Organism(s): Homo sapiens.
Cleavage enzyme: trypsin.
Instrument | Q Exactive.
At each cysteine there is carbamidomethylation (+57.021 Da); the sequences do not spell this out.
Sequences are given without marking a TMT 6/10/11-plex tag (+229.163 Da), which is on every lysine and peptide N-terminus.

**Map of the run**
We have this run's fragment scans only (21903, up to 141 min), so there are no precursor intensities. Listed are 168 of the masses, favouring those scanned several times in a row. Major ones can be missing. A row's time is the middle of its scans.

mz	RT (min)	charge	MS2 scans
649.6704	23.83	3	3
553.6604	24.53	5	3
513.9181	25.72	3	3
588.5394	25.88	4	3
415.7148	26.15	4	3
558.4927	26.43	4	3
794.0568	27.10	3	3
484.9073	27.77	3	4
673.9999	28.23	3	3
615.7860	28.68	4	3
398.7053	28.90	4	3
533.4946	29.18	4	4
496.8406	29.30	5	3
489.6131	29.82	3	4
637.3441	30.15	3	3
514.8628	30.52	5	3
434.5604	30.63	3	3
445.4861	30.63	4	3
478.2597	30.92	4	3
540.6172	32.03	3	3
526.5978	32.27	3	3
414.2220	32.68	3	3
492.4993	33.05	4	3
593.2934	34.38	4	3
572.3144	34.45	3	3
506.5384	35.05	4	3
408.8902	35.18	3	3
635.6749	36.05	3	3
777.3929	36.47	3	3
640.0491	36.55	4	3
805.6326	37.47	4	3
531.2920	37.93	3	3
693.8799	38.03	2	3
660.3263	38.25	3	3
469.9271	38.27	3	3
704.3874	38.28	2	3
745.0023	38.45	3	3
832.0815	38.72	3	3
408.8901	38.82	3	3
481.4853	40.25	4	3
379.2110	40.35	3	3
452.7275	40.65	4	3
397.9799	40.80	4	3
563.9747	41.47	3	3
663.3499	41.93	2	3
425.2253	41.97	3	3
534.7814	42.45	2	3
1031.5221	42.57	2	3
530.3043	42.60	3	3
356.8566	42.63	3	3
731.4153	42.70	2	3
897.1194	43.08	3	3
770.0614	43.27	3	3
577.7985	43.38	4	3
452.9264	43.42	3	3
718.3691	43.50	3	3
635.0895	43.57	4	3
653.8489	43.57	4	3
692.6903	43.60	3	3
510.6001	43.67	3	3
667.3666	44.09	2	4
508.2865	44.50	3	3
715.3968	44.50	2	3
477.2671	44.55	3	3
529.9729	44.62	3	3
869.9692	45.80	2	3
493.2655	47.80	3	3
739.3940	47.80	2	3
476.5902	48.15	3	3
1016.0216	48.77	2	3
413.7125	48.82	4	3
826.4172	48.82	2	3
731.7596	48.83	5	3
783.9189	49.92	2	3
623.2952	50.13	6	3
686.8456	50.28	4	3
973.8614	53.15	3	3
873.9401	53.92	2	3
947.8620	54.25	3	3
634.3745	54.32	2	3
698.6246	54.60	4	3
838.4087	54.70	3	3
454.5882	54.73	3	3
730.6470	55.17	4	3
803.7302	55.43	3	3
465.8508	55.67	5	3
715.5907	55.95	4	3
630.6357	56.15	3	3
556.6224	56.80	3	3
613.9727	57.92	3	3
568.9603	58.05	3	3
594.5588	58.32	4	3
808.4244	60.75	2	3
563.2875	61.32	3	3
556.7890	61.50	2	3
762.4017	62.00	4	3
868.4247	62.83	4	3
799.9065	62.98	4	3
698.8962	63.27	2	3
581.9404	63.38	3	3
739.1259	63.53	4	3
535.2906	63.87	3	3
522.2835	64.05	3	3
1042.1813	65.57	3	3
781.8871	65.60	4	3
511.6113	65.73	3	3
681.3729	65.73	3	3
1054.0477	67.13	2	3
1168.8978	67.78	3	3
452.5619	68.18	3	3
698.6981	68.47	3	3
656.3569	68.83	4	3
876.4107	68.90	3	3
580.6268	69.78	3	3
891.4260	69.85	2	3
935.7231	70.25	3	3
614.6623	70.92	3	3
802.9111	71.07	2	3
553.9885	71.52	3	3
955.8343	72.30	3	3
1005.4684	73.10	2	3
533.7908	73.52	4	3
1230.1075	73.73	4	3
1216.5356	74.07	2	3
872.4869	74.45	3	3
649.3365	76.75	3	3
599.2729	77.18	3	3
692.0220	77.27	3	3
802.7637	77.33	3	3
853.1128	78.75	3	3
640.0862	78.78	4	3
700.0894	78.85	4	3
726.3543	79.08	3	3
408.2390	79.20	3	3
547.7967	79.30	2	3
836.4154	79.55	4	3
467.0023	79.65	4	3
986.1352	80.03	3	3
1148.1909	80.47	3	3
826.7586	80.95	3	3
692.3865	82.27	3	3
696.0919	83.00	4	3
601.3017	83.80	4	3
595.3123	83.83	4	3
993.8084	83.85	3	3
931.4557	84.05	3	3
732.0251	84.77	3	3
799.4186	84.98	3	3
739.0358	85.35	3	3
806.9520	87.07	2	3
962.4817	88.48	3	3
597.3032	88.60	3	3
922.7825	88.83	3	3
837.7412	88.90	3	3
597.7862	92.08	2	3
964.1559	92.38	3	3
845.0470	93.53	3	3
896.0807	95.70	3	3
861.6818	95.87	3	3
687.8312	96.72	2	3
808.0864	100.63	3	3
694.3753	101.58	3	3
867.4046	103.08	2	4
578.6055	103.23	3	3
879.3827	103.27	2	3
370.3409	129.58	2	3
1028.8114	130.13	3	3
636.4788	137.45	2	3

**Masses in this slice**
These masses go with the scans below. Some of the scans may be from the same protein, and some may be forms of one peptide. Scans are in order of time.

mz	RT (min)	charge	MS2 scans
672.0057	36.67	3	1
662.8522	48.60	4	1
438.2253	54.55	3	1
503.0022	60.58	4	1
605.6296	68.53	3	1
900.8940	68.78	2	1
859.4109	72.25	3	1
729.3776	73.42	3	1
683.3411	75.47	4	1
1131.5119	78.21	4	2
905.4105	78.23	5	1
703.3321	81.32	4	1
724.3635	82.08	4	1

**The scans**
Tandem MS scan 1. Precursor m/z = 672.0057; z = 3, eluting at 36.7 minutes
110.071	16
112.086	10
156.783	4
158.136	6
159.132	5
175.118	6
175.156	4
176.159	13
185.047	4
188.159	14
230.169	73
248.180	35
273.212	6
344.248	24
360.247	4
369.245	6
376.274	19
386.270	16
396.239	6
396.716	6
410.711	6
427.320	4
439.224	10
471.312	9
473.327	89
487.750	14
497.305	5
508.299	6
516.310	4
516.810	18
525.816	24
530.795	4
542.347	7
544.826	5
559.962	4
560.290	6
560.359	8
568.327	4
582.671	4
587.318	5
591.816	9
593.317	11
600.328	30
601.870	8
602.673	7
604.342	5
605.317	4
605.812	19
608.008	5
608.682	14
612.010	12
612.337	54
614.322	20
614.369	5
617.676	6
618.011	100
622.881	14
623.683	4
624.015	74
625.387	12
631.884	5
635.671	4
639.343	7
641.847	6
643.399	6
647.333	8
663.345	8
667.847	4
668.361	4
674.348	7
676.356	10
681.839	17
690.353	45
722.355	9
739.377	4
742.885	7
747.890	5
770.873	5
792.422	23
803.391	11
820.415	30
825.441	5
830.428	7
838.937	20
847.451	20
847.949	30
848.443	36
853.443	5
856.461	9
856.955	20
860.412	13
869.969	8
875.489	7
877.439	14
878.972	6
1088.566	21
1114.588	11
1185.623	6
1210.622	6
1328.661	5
Putative IDs:
1) RMSSEGPPRM(+15.99)S(+79.97)PK (99%)
What each peak is:
imm. R-NH3: 112.086
cleaved tag: 230.169
y1: 376.274
b1: 386.270
b5(2+): 410.711
b6(2+): 439.224
y2: 473.327
b7(2+): 487.750
y3-H3PO4: 542.347
b3-NH3: 587.318
b3: 604.342
b9-H2O(2+): 605.317
b9-NH3(2+): 605.812
b9(2+): 614.322
prec-H3PO4(3+): 639.343
b4-NH3: 674.348
b11-H3PO4(2+): 722.355
b12-H3PO4(2+): 770.873
a5: 792.422
b5-NH3: 803.391
b5: 820.415
b6-NH3: 860.412
b6: 877.439
b9-NH3: 1210.622

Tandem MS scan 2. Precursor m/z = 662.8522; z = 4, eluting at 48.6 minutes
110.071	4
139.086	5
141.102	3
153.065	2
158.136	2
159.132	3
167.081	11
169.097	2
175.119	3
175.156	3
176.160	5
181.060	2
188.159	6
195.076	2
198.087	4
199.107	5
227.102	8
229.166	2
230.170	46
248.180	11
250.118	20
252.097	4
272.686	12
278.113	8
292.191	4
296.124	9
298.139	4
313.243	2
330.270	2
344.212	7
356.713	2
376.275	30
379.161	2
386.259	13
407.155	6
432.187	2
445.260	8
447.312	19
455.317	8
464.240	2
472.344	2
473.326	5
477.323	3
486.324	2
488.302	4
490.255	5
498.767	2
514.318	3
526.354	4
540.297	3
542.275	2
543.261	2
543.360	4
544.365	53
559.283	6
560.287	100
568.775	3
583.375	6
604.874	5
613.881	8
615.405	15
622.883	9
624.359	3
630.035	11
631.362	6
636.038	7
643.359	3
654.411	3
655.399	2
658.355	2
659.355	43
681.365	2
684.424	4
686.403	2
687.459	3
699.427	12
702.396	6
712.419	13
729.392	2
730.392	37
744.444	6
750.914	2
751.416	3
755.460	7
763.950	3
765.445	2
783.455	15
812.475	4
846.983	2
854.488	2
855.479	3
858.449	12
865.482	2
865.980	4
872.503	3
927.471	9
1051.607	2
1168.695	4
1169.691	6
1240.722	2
Putative IDs:
1) NTDVAQS(+79.97)PEAPKQEAPAK (99%)
What each peak is:
int AP-CO: 141.102
int AP: 169.097
int PE-CO: 199.107
int PE: 227.102
cleaved tag: 230.170
y3(2+): 272.686
int PEA: 298.139
b1: 344.212
y1: 376.275
b2: 445.260
y2: 447.312
int PK: 455.317
int KQ: 486.324
y3-H2O: 526.354
b3-H2O: 542.275
b3-NH3: 543.261
y3: 544.365
b3: 560.287
int PKQ: 583.375
y4: 615.405
a4: 631.362
int APKQ: 654.411
y8-NH3(2+): 655.399
prec-H2O(4+): 658.355
b4: 659.355
int KQEA: 686.403
y9(2+): 699.427
a5: 702.396
int PKQE: 712.419
b5: 730.392
y5: 744.444
y10(2+): 763.950
int PKQEA: 783.455
y11(2+): 812.475
y12-H3PO4(2+): 846.983
y6-H2O: 854.488
y6-NH3: 855.479
b6: 858.449
y6: 872.503
b7-H3PO4: 927.471

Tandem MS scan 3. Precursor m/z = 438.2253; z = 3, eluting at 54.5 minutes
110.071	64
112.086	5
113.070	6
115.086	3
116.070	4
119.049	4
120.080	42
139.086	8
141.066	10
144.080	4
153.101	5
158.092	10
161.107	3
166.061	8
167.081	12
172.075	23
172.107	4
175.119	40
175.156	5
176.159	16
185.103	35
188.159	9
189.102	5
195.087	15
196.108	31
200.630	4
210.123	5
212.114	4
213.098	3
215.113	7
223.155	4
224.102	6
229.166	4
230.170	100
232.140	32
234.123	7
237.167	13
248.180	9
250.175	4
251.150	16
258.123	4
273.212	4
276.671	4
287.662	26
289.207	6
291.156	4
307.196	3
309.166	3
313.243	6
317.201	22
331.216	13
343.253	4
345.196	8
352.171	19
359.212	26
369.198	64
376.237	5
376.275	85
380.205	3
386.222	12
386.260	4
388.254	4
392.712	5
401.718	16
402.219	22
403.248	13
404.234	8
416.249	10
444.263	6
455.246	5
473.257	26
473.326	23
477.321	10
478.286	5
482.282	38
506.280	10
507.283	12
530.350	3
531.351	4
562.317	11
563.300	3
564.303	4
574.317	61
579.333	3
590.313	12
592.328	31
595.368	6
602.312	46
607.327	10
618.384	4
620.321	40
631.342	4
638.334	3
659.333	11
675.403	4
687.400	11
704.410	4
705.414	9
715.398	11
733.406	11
Putative IDs:
1) SSS(+79.97)FLIHGR (95%)
What each peak is:
imm. H: 110.071
imm. R-NH3: 112.086
imm. F: 120.080
y1-NH3: 158.092
y1: 175.119
y3(2+): 185.103
y2-NH3: 215.113
cleaved tag: 230.170
y2: 232.140
a1: 289.207
b1: 317.201
y3-NH3: 352.171
y3: 369.198
a2: 376.237
b2-H2O: 386.222
b2: 404.234
b3-H3PO4: 473.257
y4: 482.282
y5: 595.368
b4-H3PO4: 620.321
b5-H3PO4: 733.406

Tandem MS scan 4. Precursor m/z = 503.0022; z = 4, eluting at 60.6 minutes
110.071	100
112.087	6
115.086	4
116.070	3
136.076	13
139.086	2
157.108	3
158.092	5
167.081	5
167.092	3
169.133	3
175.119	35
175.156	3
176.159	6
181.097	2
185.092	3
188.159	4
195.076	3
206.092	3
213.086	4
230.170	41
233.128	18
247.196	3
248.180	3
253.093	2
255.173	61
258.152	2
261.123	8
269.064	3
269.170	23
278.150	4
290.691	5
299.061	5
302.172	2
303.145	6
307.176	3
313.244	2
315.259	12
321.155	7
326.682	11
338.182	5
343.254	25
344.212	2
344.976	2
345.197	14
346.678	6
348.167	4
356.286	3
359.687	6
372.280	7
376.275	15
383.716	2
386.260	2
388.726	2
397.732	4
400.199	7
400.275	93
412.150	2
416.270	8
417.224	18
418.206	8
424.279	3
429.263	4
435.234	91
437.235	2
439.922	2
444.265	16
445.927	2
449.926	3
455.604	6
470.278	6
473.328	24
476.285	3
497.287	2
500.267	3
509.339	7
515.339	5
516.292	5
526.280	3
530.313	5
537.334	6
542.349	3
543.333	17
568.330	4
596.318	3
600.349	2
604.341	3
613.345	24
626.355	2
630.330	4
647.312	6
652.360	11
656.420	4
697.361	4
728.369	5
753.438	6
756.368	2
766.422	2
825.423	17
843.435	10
Putative IDs:
1) LGHDPYRLT(+79.97)PDPYR (99%)
What each peak is:
imm. H: 110.071
imm. R-NH3: 112.087
imm. Y: 136.076
y1-H2O: 157.108
y1-NH3: 158.092
y1: 175.119
int DP-CO: 185.092
int DP: 213.086
cleaved tag: 230.170
int PY-CO: 233.128
int HD: 253.093
int PY: 261.123
b3(2+): 269.170
a1: 315.259
y2-NH3: 321.155
b4(2+): 326.682
y2: 338.182
b1: 343.254
a2: 372.280
b2: 400.275
y3-H2O: 417.224
y3-NH3: 418.206
y3: 435.234
y8-H3PO4(2+): 500.267
a3: 509.339
b7-NH3(2+): 526.280
b3: 537.334
y10-H3PO4(2+): 630.330
y5: 647.312
b4: 652.360
y12-H3PO4(2+): 756.368
y7-H3PO4: 843.435

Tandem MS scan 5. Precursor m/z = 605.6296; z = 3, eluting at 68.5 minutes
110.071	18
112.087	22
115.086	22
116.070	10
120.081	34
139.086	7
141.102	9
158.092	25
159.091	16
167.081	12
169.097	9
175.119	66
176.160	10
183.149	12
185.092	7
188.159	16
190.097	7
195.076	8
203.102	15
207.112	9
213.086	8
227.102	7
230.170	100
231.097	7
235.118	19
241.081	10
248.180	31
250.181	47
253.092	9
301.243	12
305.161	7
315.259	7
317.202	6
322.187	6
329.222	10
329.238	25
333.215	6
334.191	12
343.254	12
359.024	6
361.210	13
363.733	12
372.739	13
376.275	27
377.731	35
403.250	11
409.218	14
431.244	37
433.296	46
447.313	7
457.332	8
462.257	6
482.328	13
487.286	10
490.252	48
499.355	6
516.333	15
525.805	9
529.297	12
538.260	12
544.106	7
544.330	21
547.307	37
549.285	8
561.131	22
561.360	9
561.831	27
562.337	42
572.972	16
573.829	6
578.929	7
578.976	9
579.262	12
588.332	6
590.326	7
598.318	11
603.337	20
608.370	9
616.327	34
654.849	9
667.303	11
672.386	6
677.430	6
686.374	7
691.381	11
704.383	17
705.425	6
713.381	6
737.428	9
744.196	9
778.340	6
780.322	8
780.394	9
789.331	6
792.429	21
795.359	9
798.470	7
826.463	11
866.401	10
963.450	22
Putative IDs:
1) LRWS(+79.97)PAQEESFR (99%)
What each peak is:
imm. R-NH3: 112.087
imm. F: 120.081
y1-NH3: 158.092
imm. W: 159.091
y1: 175.119
cleaved tag: 230.170
b2(2+): 250.181
y2-NH3: 305.161
a1: 315.259
y2: 322.187
b1: 343.254
b4-H3PO4(2+): 377.731
y3: 409.218
b2-NH3: 482.328
b2: 499.355
b7-H3PO4(2+): 525.805
y4: 538.260
prec-H3PO4(3+): 572.972
b8-H3PO4(2+): 590.326
b9-H3PO4(2+): 654.849
y5: 667.303
y6-NH3: 778.340
y6: 795.359
y7: 866.401
y8: 963.450

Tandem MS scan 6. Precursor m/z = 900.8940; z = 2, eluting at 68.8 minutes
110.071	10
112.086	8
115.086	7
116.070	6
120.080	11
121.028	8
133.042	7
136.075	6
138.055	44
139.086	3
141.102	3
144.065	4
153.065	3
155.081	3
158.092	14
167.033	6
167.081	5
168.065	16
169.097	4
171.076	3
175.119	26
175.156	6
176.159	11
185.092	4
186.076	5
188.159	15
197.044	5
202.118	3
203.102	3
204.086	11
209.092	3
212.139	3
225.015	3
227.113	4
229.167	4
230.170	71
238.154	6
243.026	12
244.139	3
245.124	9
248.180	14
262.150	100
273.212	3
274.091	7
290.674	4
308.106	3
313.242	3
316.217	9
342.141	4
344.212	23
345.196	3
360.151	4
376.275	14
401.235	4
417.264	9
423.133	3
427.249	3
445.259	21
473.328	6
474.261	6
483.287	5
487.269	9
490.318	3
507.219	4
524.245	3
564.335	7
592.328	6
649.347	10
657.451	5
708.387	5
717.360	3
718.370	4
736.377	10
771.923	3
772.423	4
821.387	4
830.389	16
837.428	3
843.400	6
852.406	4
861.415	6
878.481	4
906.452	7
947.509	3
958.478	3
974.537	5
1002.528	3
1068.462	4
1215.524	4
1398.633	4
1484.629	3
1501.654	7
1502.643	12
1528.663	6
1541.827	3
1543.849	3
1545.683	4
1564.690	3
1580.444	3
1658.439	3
Putative IDs:
1) NTFGSTS(+79.97)LCFDSR (95%)
What each peak is:
imm. R-NH3: 112.086
imm. F: 120.080
imm. C(cam): 133.042
y1-NH3: 158.092
y1: 175.119
cleaved tag: 230.170
y2-H2O: 244.139
y2-NH3: 245.124
y2: 262.150
a1: 316.217
b1: 344.212
y3-NH3: 360.151
a2: 417.264
int CFD: 423.133
b2-H2O: 427.249
b2: 445.259
y4-NH3: 507.219
y4: 524.245
a3: 564.335
b3: 592.328
b4: 649.347
a5: 708.387
b5-H2O: 718.370
b5: 736.377
b6: 837.428
b7-H3PO4: 906.452

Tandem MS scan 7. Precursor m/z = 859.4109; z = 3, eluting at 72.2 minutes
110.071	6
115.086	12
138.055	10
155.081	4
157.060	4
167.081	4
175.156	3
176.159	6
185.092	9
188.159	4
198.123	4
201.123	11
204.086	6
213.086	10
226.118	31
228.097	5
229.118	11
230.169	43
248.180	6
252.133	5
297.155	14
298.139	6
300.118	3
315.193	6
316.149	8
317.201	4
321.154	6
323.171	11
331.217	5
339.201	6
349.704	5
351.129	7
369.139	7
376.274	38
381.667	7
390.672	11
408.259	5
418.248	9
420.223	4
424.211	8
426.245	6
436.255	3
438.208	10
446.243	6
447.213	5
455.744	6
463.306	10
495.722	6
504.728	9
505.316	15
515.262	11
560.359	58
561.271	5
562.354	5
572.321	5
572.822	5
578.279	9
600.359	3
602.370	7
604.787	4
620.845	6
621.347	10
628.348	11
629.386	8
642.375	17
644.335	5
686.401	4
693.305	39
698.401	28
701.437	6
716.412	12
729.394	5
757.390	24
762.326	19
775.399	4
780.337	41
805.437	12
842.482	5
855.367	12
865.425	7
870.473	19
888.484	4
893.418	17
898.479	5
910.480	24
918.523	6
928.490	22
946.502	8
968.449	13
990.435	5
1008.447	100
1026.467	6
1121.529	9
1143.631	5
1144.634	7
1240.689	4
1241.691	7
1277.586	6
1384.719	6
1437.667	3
Putative IDs:
1) TSCDSLDLSSAALPDSS(+79.97)PSK (95%)
What each peak is:
cleaved tag: 230.169
int DSL-H2O: 298.139
int PDS: 300.118
y4-H3PO4(2+): 315.193
int DSL: 316.149
b1: 331.217
y1: 376.274
b2: 418.248
y2: 463.306
y7-H2O(2+): 504.728
y3: 560.359
y8-H2O(2+): 561.271
b3: 578.279
y4-H3PO4: 629.386
b4: 693.305
y5-H3PO4: 716.412
b5-H2O: 762.326
b5: 780.337
a6: 865.425
b6: 893.418
y7-H3PO4: 928.490
b7-H2O: 990.435
b7: 1008.447
y7: 1026.467
b8: 1121.529
b10-H2O: 1277.586
b12: 1437.667

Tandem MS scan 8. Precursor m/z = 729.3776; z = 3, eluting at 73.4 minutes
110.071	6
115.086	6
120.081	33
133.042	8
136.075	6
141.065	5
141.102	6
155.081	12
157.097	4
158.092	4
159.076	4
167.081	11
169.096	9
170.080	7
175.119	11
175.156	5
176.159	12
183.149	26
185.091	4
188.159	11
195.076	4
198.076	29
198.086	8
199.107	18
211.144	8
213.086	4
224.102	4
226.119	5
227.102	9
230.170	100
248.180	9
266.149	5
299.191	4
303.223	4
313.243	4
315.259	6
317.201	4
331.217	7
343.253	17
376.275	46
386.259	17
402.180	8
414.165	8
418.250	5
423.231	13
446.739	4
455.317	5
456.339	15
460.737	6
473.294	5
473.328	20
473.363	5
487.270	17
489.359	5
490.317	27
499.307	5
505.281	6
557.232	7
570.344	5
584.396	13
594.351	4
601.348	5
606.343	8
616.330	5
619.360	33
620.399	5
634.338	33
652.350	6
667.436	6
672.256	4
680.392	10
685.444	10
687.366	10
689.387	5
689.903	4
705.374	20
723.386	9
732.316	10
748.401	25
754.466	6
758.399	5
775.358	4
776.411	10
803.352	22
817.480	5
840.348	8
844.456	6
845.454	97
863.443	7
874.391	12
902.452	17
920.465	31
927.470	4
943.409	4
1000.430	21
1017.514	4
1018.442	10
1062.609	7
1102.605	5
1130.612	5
Putative IDs:
1) TSS(+79.97)FAASGPLIPEENK (95%)
What each peak is:
imm. F: 120.081
int AS-H2O: 141.065
int GP: 155.081
int AS: 159.076
int PL-CO: 183.149
int PE-CO: 199.107
int PL: 211.144
int PE: 227.102
cleaved tag: 230.170
a1: 303.223
b1: 331.217
y1: 376.275
b2: 418.250
y5(2+): 423.231
y2-NH3: 473.294
b3-H3PO4: 487.270
y2: 490.317
y3-H2O: 601.348
y3: 619.360
b4-H3PO4: 634.338
b5-H3PO4: 705.374
b4: 732.316
y4: 748.401
a5: 775.358
b6-H3PO4: 776.411
b5: 803.352
y5: 845.454
b7-H3PO4: 863.443
b6: 874.391
b8-H3PO4: 920.465
b7-H2O: 943.409
b8-H2O: 1000.430
b9-H3PO4: 1017.514
b8: 1018.442
b10-H3PO4: 1130.612

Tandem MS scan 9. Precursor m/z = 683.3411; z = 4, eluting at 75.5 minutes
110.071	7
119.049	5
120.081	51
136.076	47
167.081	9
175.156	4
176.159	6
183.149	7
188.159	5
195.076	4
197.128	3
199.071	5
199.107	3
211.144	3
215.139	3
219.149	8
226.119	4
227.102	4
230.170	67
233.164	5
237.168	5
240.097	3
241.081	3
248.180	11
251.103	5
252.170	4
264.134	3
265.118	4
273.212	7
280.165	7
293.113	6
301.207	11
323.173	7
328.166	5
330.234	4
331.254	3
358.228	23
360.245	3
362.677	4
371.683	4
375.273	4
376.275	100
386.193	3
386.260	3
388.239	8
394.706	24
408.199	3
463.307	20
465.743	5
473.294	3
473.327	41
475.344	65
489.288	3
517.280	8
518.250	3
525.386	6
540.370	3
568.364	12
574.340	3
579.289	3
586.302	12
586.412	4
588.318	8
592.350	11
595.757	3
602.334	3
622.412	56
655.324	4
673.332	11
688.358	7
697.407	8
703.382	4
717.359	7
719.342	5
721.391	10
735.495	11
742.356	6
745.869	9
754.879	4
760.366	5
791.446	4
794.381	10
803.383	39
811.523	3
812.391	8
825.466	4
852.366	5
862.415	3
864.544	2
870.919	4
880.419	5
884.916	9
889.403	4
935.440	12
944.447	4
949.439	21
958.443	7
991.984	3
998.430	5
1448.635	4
Putative IDs:
1) ASES(+79.97)SSEEKDDYEIFVK (60%)
2) ASESS(+79.97)SEEKDDYEIFVK (25%)
3) ASESSS(+79.97)EEKDDYEIFVK (15%)
What each peak is for the leading candidate:
imm. F: 120.081
imm. Y: 136.076
cleaved tag: 230.170
int YE-CO: 265.118
a1: 273.212
int YE: 293.113
b1: 301.207
a2: 360.245
y1: 376.275
b2: 388.239
int KD: 473.294
y2: 475.344
a3: 489.288
b3: 517.280
b4-H3PO4: 586.302
int KDD: 588.318
int EKD: 602.334
y3: 622.412
b5-H3PO4: 673.332
b9-H3PO4(2+): 688.358
int SEEK: 703.382
int EKDD: 717.359
y4: 735.495
b10-H3PO4(2+): 745.869
b6-H3PO4: 760.366
b11-H3PO4(2+): 803.383
b11(2+): 852.366
y5: 864.544
b12-H3PO4(2+): 884.916
b7-H3PO4: 889.403
b13-H3PO4(2+): 949.439
b13(2+): 998.430

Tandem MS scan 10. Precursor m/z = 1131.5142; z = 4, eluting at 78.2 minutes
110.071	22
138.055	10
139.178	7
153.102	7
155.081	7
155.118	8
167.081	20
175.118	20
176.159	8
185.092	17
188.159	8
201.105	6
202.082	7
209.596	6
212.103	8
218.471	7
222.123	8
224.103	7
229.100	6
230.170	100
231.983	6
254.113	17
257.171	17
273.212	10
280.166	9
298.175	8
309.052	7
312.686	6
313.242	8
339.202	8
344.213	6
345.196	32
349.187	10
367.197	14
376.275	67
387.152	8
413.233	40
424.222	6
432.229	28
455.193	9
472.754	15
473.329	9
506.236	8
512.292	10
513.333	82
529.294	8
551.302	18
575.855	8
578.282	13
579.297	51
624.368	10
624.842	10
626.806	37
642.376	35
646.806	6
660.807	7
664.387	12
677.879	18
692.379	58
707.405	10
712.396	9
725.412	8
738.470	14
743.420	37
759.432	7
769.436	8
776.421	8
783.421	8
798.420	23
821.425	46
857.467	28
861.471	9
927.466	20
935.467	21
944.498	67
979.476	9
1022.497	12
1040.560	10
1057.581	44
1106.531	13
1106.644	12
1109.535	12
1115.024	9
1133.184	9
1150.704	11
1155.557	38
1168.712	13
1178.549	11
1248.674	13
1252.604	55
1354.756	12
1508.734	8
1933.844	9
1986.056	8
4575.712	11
Putative IDs:
1) DSFIENSSS(+79.97)NCTS(+79.97)GSSKPNSPSIS(+79.97)PSILSNTEHK (40%)
2) DSFIENSSS(+79.97)NCT(+79.97)SGSSKPNSPSIS(+79.97)PSILSNTEHK (25%)
3) DSFIENSSSNCT(+79.97)S(+79.97)GSSKPNSPSIS(+79.97)PSILSNTEHK (10%)
4) DSFIENSSS(+79.97)NCTS(+79.97)GSSKPNS(+79.97)PSISPSILSNTEHK (5%)
What each peak is for the leading candidate:
imm. H: 110.071
int SP-H2O: 167.081
int SP: 185.092
int NS: 202.082
int PN: 212.103
cleaved tag: 230.170
y2(2+): 257.171
int PSI-H2O: 280.166
int PSI: 298.175
y3-H2O(2+): 312.686
b1: 345.196
y1: 376.275
b2: 432.229
y6(2+): 472.754
y2: 513.333
y7(2+): 529.294
a3: 551.302
b3: 579.297
y3-H2O: 624.368
y3: 642.376
a4: 664.387
y10(2+): 677.879
b4: 692.379
y11-H3PO4(2+): 712.396
y4-H2O: 725.412
y4: 743.420
b5: 821.425
y5: 857.467
y6-NH3: 927.466
b6: 935.467
y6: 944.498
b7: 1022.497
y7-NH3: 1040.560
y7: 1057.581
b8: 1109.535
b9-H3PO4: 1178.549
y10: 1354.756

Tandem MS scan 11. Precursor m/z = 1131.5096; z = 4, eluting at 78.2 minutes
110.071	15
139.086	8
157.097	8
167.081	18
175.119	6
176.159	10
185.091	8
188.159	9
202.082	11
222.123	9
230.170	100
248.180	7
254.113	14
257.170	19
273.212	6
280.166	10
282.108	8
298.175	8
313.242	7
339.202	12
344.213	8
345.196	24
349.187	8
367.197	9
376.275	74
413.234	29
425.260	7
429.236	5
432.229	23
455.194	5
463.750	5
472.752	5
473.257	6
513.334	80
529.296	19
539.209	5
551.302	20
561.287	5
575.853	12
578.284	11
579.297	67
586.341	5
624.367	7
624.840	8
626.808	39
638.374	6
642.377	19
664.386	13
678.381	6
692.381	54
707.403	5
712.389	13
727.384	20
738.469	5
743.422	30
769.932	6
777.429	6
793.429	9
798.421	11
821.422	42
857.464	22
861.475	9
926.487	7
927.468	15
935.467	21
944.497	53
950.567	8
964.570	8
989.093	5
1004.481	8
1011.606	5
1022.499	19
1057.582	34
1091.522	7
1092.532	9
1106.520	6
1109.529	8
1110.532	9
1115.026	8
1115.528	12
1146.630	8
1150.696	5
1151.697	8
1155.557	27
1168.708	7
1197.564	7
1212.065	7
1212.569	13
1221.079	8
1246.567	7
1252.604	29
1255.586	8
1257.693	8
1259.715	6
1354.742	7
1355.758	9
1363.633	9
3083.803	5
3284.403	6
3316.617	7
Putative IDs:
1) DSFIENSSS(+79.97)NCTS(+79.97)GSSKPNSPSIS(+79.97)PSILSNTEHK (40%)
2) DSFIENSSS(+79.97)NCT(+79.97)SGSSKPNSPSIS(+79.97)PSILSNTEHK (25%)
3) DSFIENSSSNCT(+79.97)S(+79.97)GSSKPNSPSIS(+79.97)PSILSNTEHK (20%)
What each peak is for the leading candidate:
imm. H: 110.071
int SP-CO: 157.097
int SP-H2O: 167.081
int SP: 185.091
int NS: 202.082
cleaved tag: 230.170
y2(2+): 257.170
int PSI-H2O: 280.166
int PSI: 298.175
b1: 345.196
y1: 376.275
y5(2+): 429.236
b2: 432.229
y6-H2O(2+): 463.750
y6(2+): 472.752
y2: 513.334
y7(2+): 529.296
a3: 551.302
b3-H2O: 561.287
b3: 579.297
y3-H2O: 624.367
y3: 642.377
a4: 664.386
b4: 692.381
y11-H3PO4(2+): 712.389
y4: 743.422
a5: 793.429
b5: 821.422
y5: 857.464
y6-H2O: 926.487
y6-NH3: 927.468
b6: 935.467
y6: 944.497
b7-H2O: 1004.481
b7: 1022.499
y7: 1057.582
b8-H2O: 1091.522
b8-H2O 13C: 1092.532
b8: 1109.529
b8 13C: 1110.532
y9: 1257.693
y10: 1354.742

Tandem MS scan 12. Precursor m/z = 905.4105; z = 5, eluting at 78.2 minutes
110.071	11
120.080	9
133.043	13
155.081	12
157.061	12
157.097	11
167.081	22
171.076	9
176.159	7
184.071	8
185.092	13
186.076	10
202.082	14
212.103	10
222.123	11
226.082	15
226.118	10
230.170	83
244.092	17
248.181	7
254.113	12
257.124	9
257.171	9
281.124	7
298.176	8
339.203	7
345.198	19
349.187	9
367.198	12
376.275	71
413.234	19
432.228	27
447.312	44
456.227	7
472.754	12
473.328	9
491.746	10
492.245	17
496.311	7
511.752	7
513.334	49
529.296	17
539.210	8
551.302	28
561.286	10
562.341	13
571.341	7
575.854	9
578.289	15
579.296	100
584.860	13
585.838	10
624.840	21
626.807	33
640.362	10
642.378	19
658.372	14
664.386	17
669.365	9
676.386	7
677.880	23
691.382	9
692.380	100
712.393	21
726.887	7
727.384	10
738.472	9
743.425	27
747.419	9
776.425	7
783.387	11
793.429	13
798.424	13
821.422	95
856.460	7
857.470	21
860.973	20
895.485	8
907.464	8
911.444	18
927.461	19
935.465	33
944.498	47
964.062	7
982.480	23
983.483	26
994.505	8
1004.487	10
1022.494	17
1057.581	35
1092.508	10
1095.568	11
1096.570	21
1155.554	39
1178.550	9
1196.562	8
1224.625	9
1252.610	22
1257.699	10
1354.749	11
Putative IDs:
1) DSFIENSSSNCTS(+79.97)GS(+79.97)SKPNSPSIS(+79.97)PSILSNTEHK (40%)
2) DSFIENSSSNCT(+79.97)S(+79.97)GSSKPNSPSIS(+79.97)PSILSNTEHK (25%)
3) DSFIENSSSNCT(+79.97)SGS(+79.97)SKPNSPSIS(+79.97)PSILSNTEHK (25%)
What each peak is for the leading candidate:
imm. H: 110.071
imm. F: 120.080
imm. C(cam): 133.043
int SP-CO: 157.097
int SP-H2O: 167.081
int NS-H2O: 184.071
int SP: 185.092
int NS: 202.082
int PN: 212.103
int EN-H2O: 226.082
cleaved tag: 230.170
int EN: 244.092
y2(2+): 257.171
int PSI: 298.176
b1: 345.198
y1: 376.275
b2: 432.228
y6(2+): 472.754
y2-NH3: 496.311
y2: 513.334
y7(2+): 529.296
a3: 551.302
b3-H2O: 561.286
b3: 579.296
y8(2+): 585.838
y3: 642.378
a4: 664.386
y10-NH3(2+): 669.365
y10(2+): 677.880
b4: 692.380
y11-H3PO4(2+): 712.393
y4: 743.425
a5: 793.429
b5: 821.422
y5: 857.470
y14-H3PO4(2+): 860.973
b6: 935.465
y6: 944.498
a7: 994.505
b7-H2O: 1004.487
b7: 1022.494
y7: 1057.581
b8-NH3: 1092.508
b9-H2O: 1178.550
b9: 1196.562
y9: 1257.699
y10: 1354.749

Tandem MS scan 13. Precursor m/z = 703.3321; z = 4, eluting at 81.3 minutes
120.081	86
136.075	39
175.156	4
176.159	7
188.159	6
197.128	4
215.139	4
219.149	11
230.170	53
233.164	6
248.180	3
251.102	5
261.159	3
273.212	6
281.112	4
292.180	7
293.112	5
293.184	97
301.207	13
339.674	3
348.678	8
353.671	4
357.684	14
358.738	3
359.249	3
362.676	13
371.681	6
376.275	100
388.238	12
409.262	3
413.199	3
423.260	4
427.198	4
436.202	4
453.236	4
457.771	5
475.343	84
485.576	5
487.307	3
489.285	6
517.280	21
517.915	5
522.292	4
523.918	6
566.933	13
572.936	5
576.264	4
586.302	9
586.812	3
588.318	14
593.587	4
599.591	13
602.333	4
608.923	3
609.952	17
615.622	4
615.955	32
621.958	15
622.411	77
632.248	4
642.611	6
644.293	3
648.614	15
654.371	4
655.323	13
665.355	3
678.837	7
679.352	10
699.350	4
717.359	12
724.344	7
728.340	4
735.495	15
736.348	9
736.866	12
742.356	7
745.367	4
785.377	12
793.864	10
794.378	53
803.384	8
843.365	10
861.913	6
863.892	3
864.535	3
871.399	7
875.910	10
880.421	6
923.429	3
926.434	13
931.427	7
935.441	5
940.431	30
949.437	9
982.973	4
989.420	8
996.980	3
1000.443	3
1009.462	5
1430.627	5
Putative IDs:
1) ASES(+79.97)SS(+79.97)EEKDDYEIFVK (35%)
2) ASES(+79.97)S(+79.97)SEEKDDYEIFVK (35%)
3) ASESS(+79.97)S(+79.97)EEKDDYEIFVK (20%)
What each peak is for the leading candidate:
imm. F: 120.081
imm. Y: 136.075
cleaved tag: 230.170
a1: 273.212
b1: 301.207
y1-NH3: 359.249
y1: 376.275
b2: 388.238
y2: 475.343
a3: 489.285
b3: 517.280
b4-H3PO4: 586.302
int KDD: 588.318
int EKD: 602.333
y3: 622.411
prec-H3PO4(4+): 678.837
int EKDD: 717.359
b9-H3PO4(2+): 728.340
y4: 735.495
b11-H3PO4(2+): 843.365
y5: 864.535
b13-H3PO4(2+): 989.420

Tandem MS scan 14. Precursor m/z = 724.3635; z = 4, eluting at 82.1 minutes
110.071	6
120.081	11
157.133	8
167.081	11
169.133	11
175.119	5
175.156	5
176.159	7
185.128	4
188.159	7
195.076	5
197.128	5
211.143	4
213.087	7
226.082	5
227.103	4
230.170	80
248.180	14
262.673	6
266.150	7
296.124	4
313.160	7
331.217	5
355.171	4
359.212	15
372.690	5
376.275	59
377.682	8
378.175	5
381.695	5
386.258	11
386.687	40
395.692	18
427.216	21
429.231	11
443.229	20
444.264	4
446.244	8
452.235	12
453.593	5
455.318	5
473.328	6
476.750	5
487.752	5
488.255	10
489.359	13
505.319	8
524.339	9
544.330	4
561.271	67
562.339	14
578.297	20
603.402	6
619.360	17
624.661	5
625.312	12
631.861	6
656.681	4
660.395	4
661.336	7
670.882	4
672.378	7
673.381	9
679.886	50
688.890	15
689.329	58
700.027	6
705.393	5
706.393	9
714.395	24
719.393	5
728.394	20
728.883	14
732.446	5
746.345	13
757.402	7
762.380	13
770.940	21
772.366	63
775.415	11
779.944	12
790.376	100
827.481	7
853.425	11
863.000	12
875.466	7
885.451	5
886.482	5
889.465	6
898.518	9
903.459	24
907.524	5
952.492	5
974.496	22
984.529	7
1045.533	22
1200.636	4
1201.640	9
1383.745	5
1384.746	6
Putative IDs:
1) ESDQTLAALLS(+79.97)PKES(+79.97)SGGEK (95%)
What each peak is:
int LA-CO: 157.133
int LA: 185.128
cleaved tag: 230.170
a1: 331.217
b1: 359.212
y1: 376.275
b2: 446.244
int PK: 455.318
y2: 505.319
y3-H2O: 544.330
b3: 561.271
y3: 562.339
y4: 619.360
a4: 661.336
y9-H3PO4(2+): 679.886
b4: 689.329
y5: 706.393
a5: 762.380
b5-H2O: 772.366
y6-H3PO4: 775.415
b5: 790.376
a6: 875.466
b6-H2O: 885.451
b6: 903.459
b7: 974.496
b8: 1045.533

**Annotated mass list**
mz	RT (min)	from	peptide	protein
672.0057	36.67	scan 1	RMSSEGPPRM(+15.99)S(+79.97)PK	ATXN2
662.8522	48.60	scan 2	NTDVAQS(+79.97)PEAPKQEAPAK	RRBP1
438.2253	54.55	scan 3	SSS(+79.97)FLIHGR	EXPH5
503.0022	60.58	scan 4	LGHDPYRLT(+79.97)PDPYR	SON
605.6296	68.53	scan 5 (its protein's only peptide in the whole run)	LRWS(+79.97)PAQEESFR	ZNF232 (rests on one peptide)
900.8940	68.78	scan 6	NTFGSTS(+79.97)LCFDSR	EXPH5
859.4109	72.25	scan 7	TSCDSLDLSSAALPDSS(+79.97)PSK	EXPH5
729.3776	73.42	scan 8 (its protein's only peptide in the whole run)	TSS(+79.97)FAASGPLIPEENK	AP4B1 (rests on one peptide)
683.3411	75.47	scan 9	ASES(+79.97)SSEEKDDYEIFVK (site uncertain)	SON
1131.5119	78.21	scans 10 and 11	DSFIENSSS(+79.97)NCTS(+79.97)GSSKPNSPSIS(+79.97)PSILSNTEHK (site uncertain)	ATXN2
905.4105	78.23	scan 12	DSFIENSSSNCTS(+79.97)GS(+79.97)SKPNSPSIS(+79.97)PSILSNTEHK (site uncertain)	ATXN2
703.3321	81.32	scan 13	ASES(+79.97)SS(+79.97)EEKDDYEIFVK (site uncertain)	SON
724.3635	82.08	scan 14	ESDQTLAALLS(+79.97)PKES(+79.97)SGGEK	SON

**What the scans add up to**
- Scans 1, 10, 11 and 12: 2 peptides of Ataxin-2 (ATXN2, Q99700). These scans cover residues 614-626 and 842-875 of its 1313 residues.
- Scans 3, 6 and 7: 3 peptides of Exophilin-5 (EXPH5, Q8NEV8). These scans cover residues 314-326, 872-891 and 1026-1034 of its 1989 residues.
- Scans 4, 9, 13 and 14: 3 peptides of Protein SON (SON, P18583). These scans cover residues 951-964, 1687-1706 and 1779-1795 of its 2426 residues.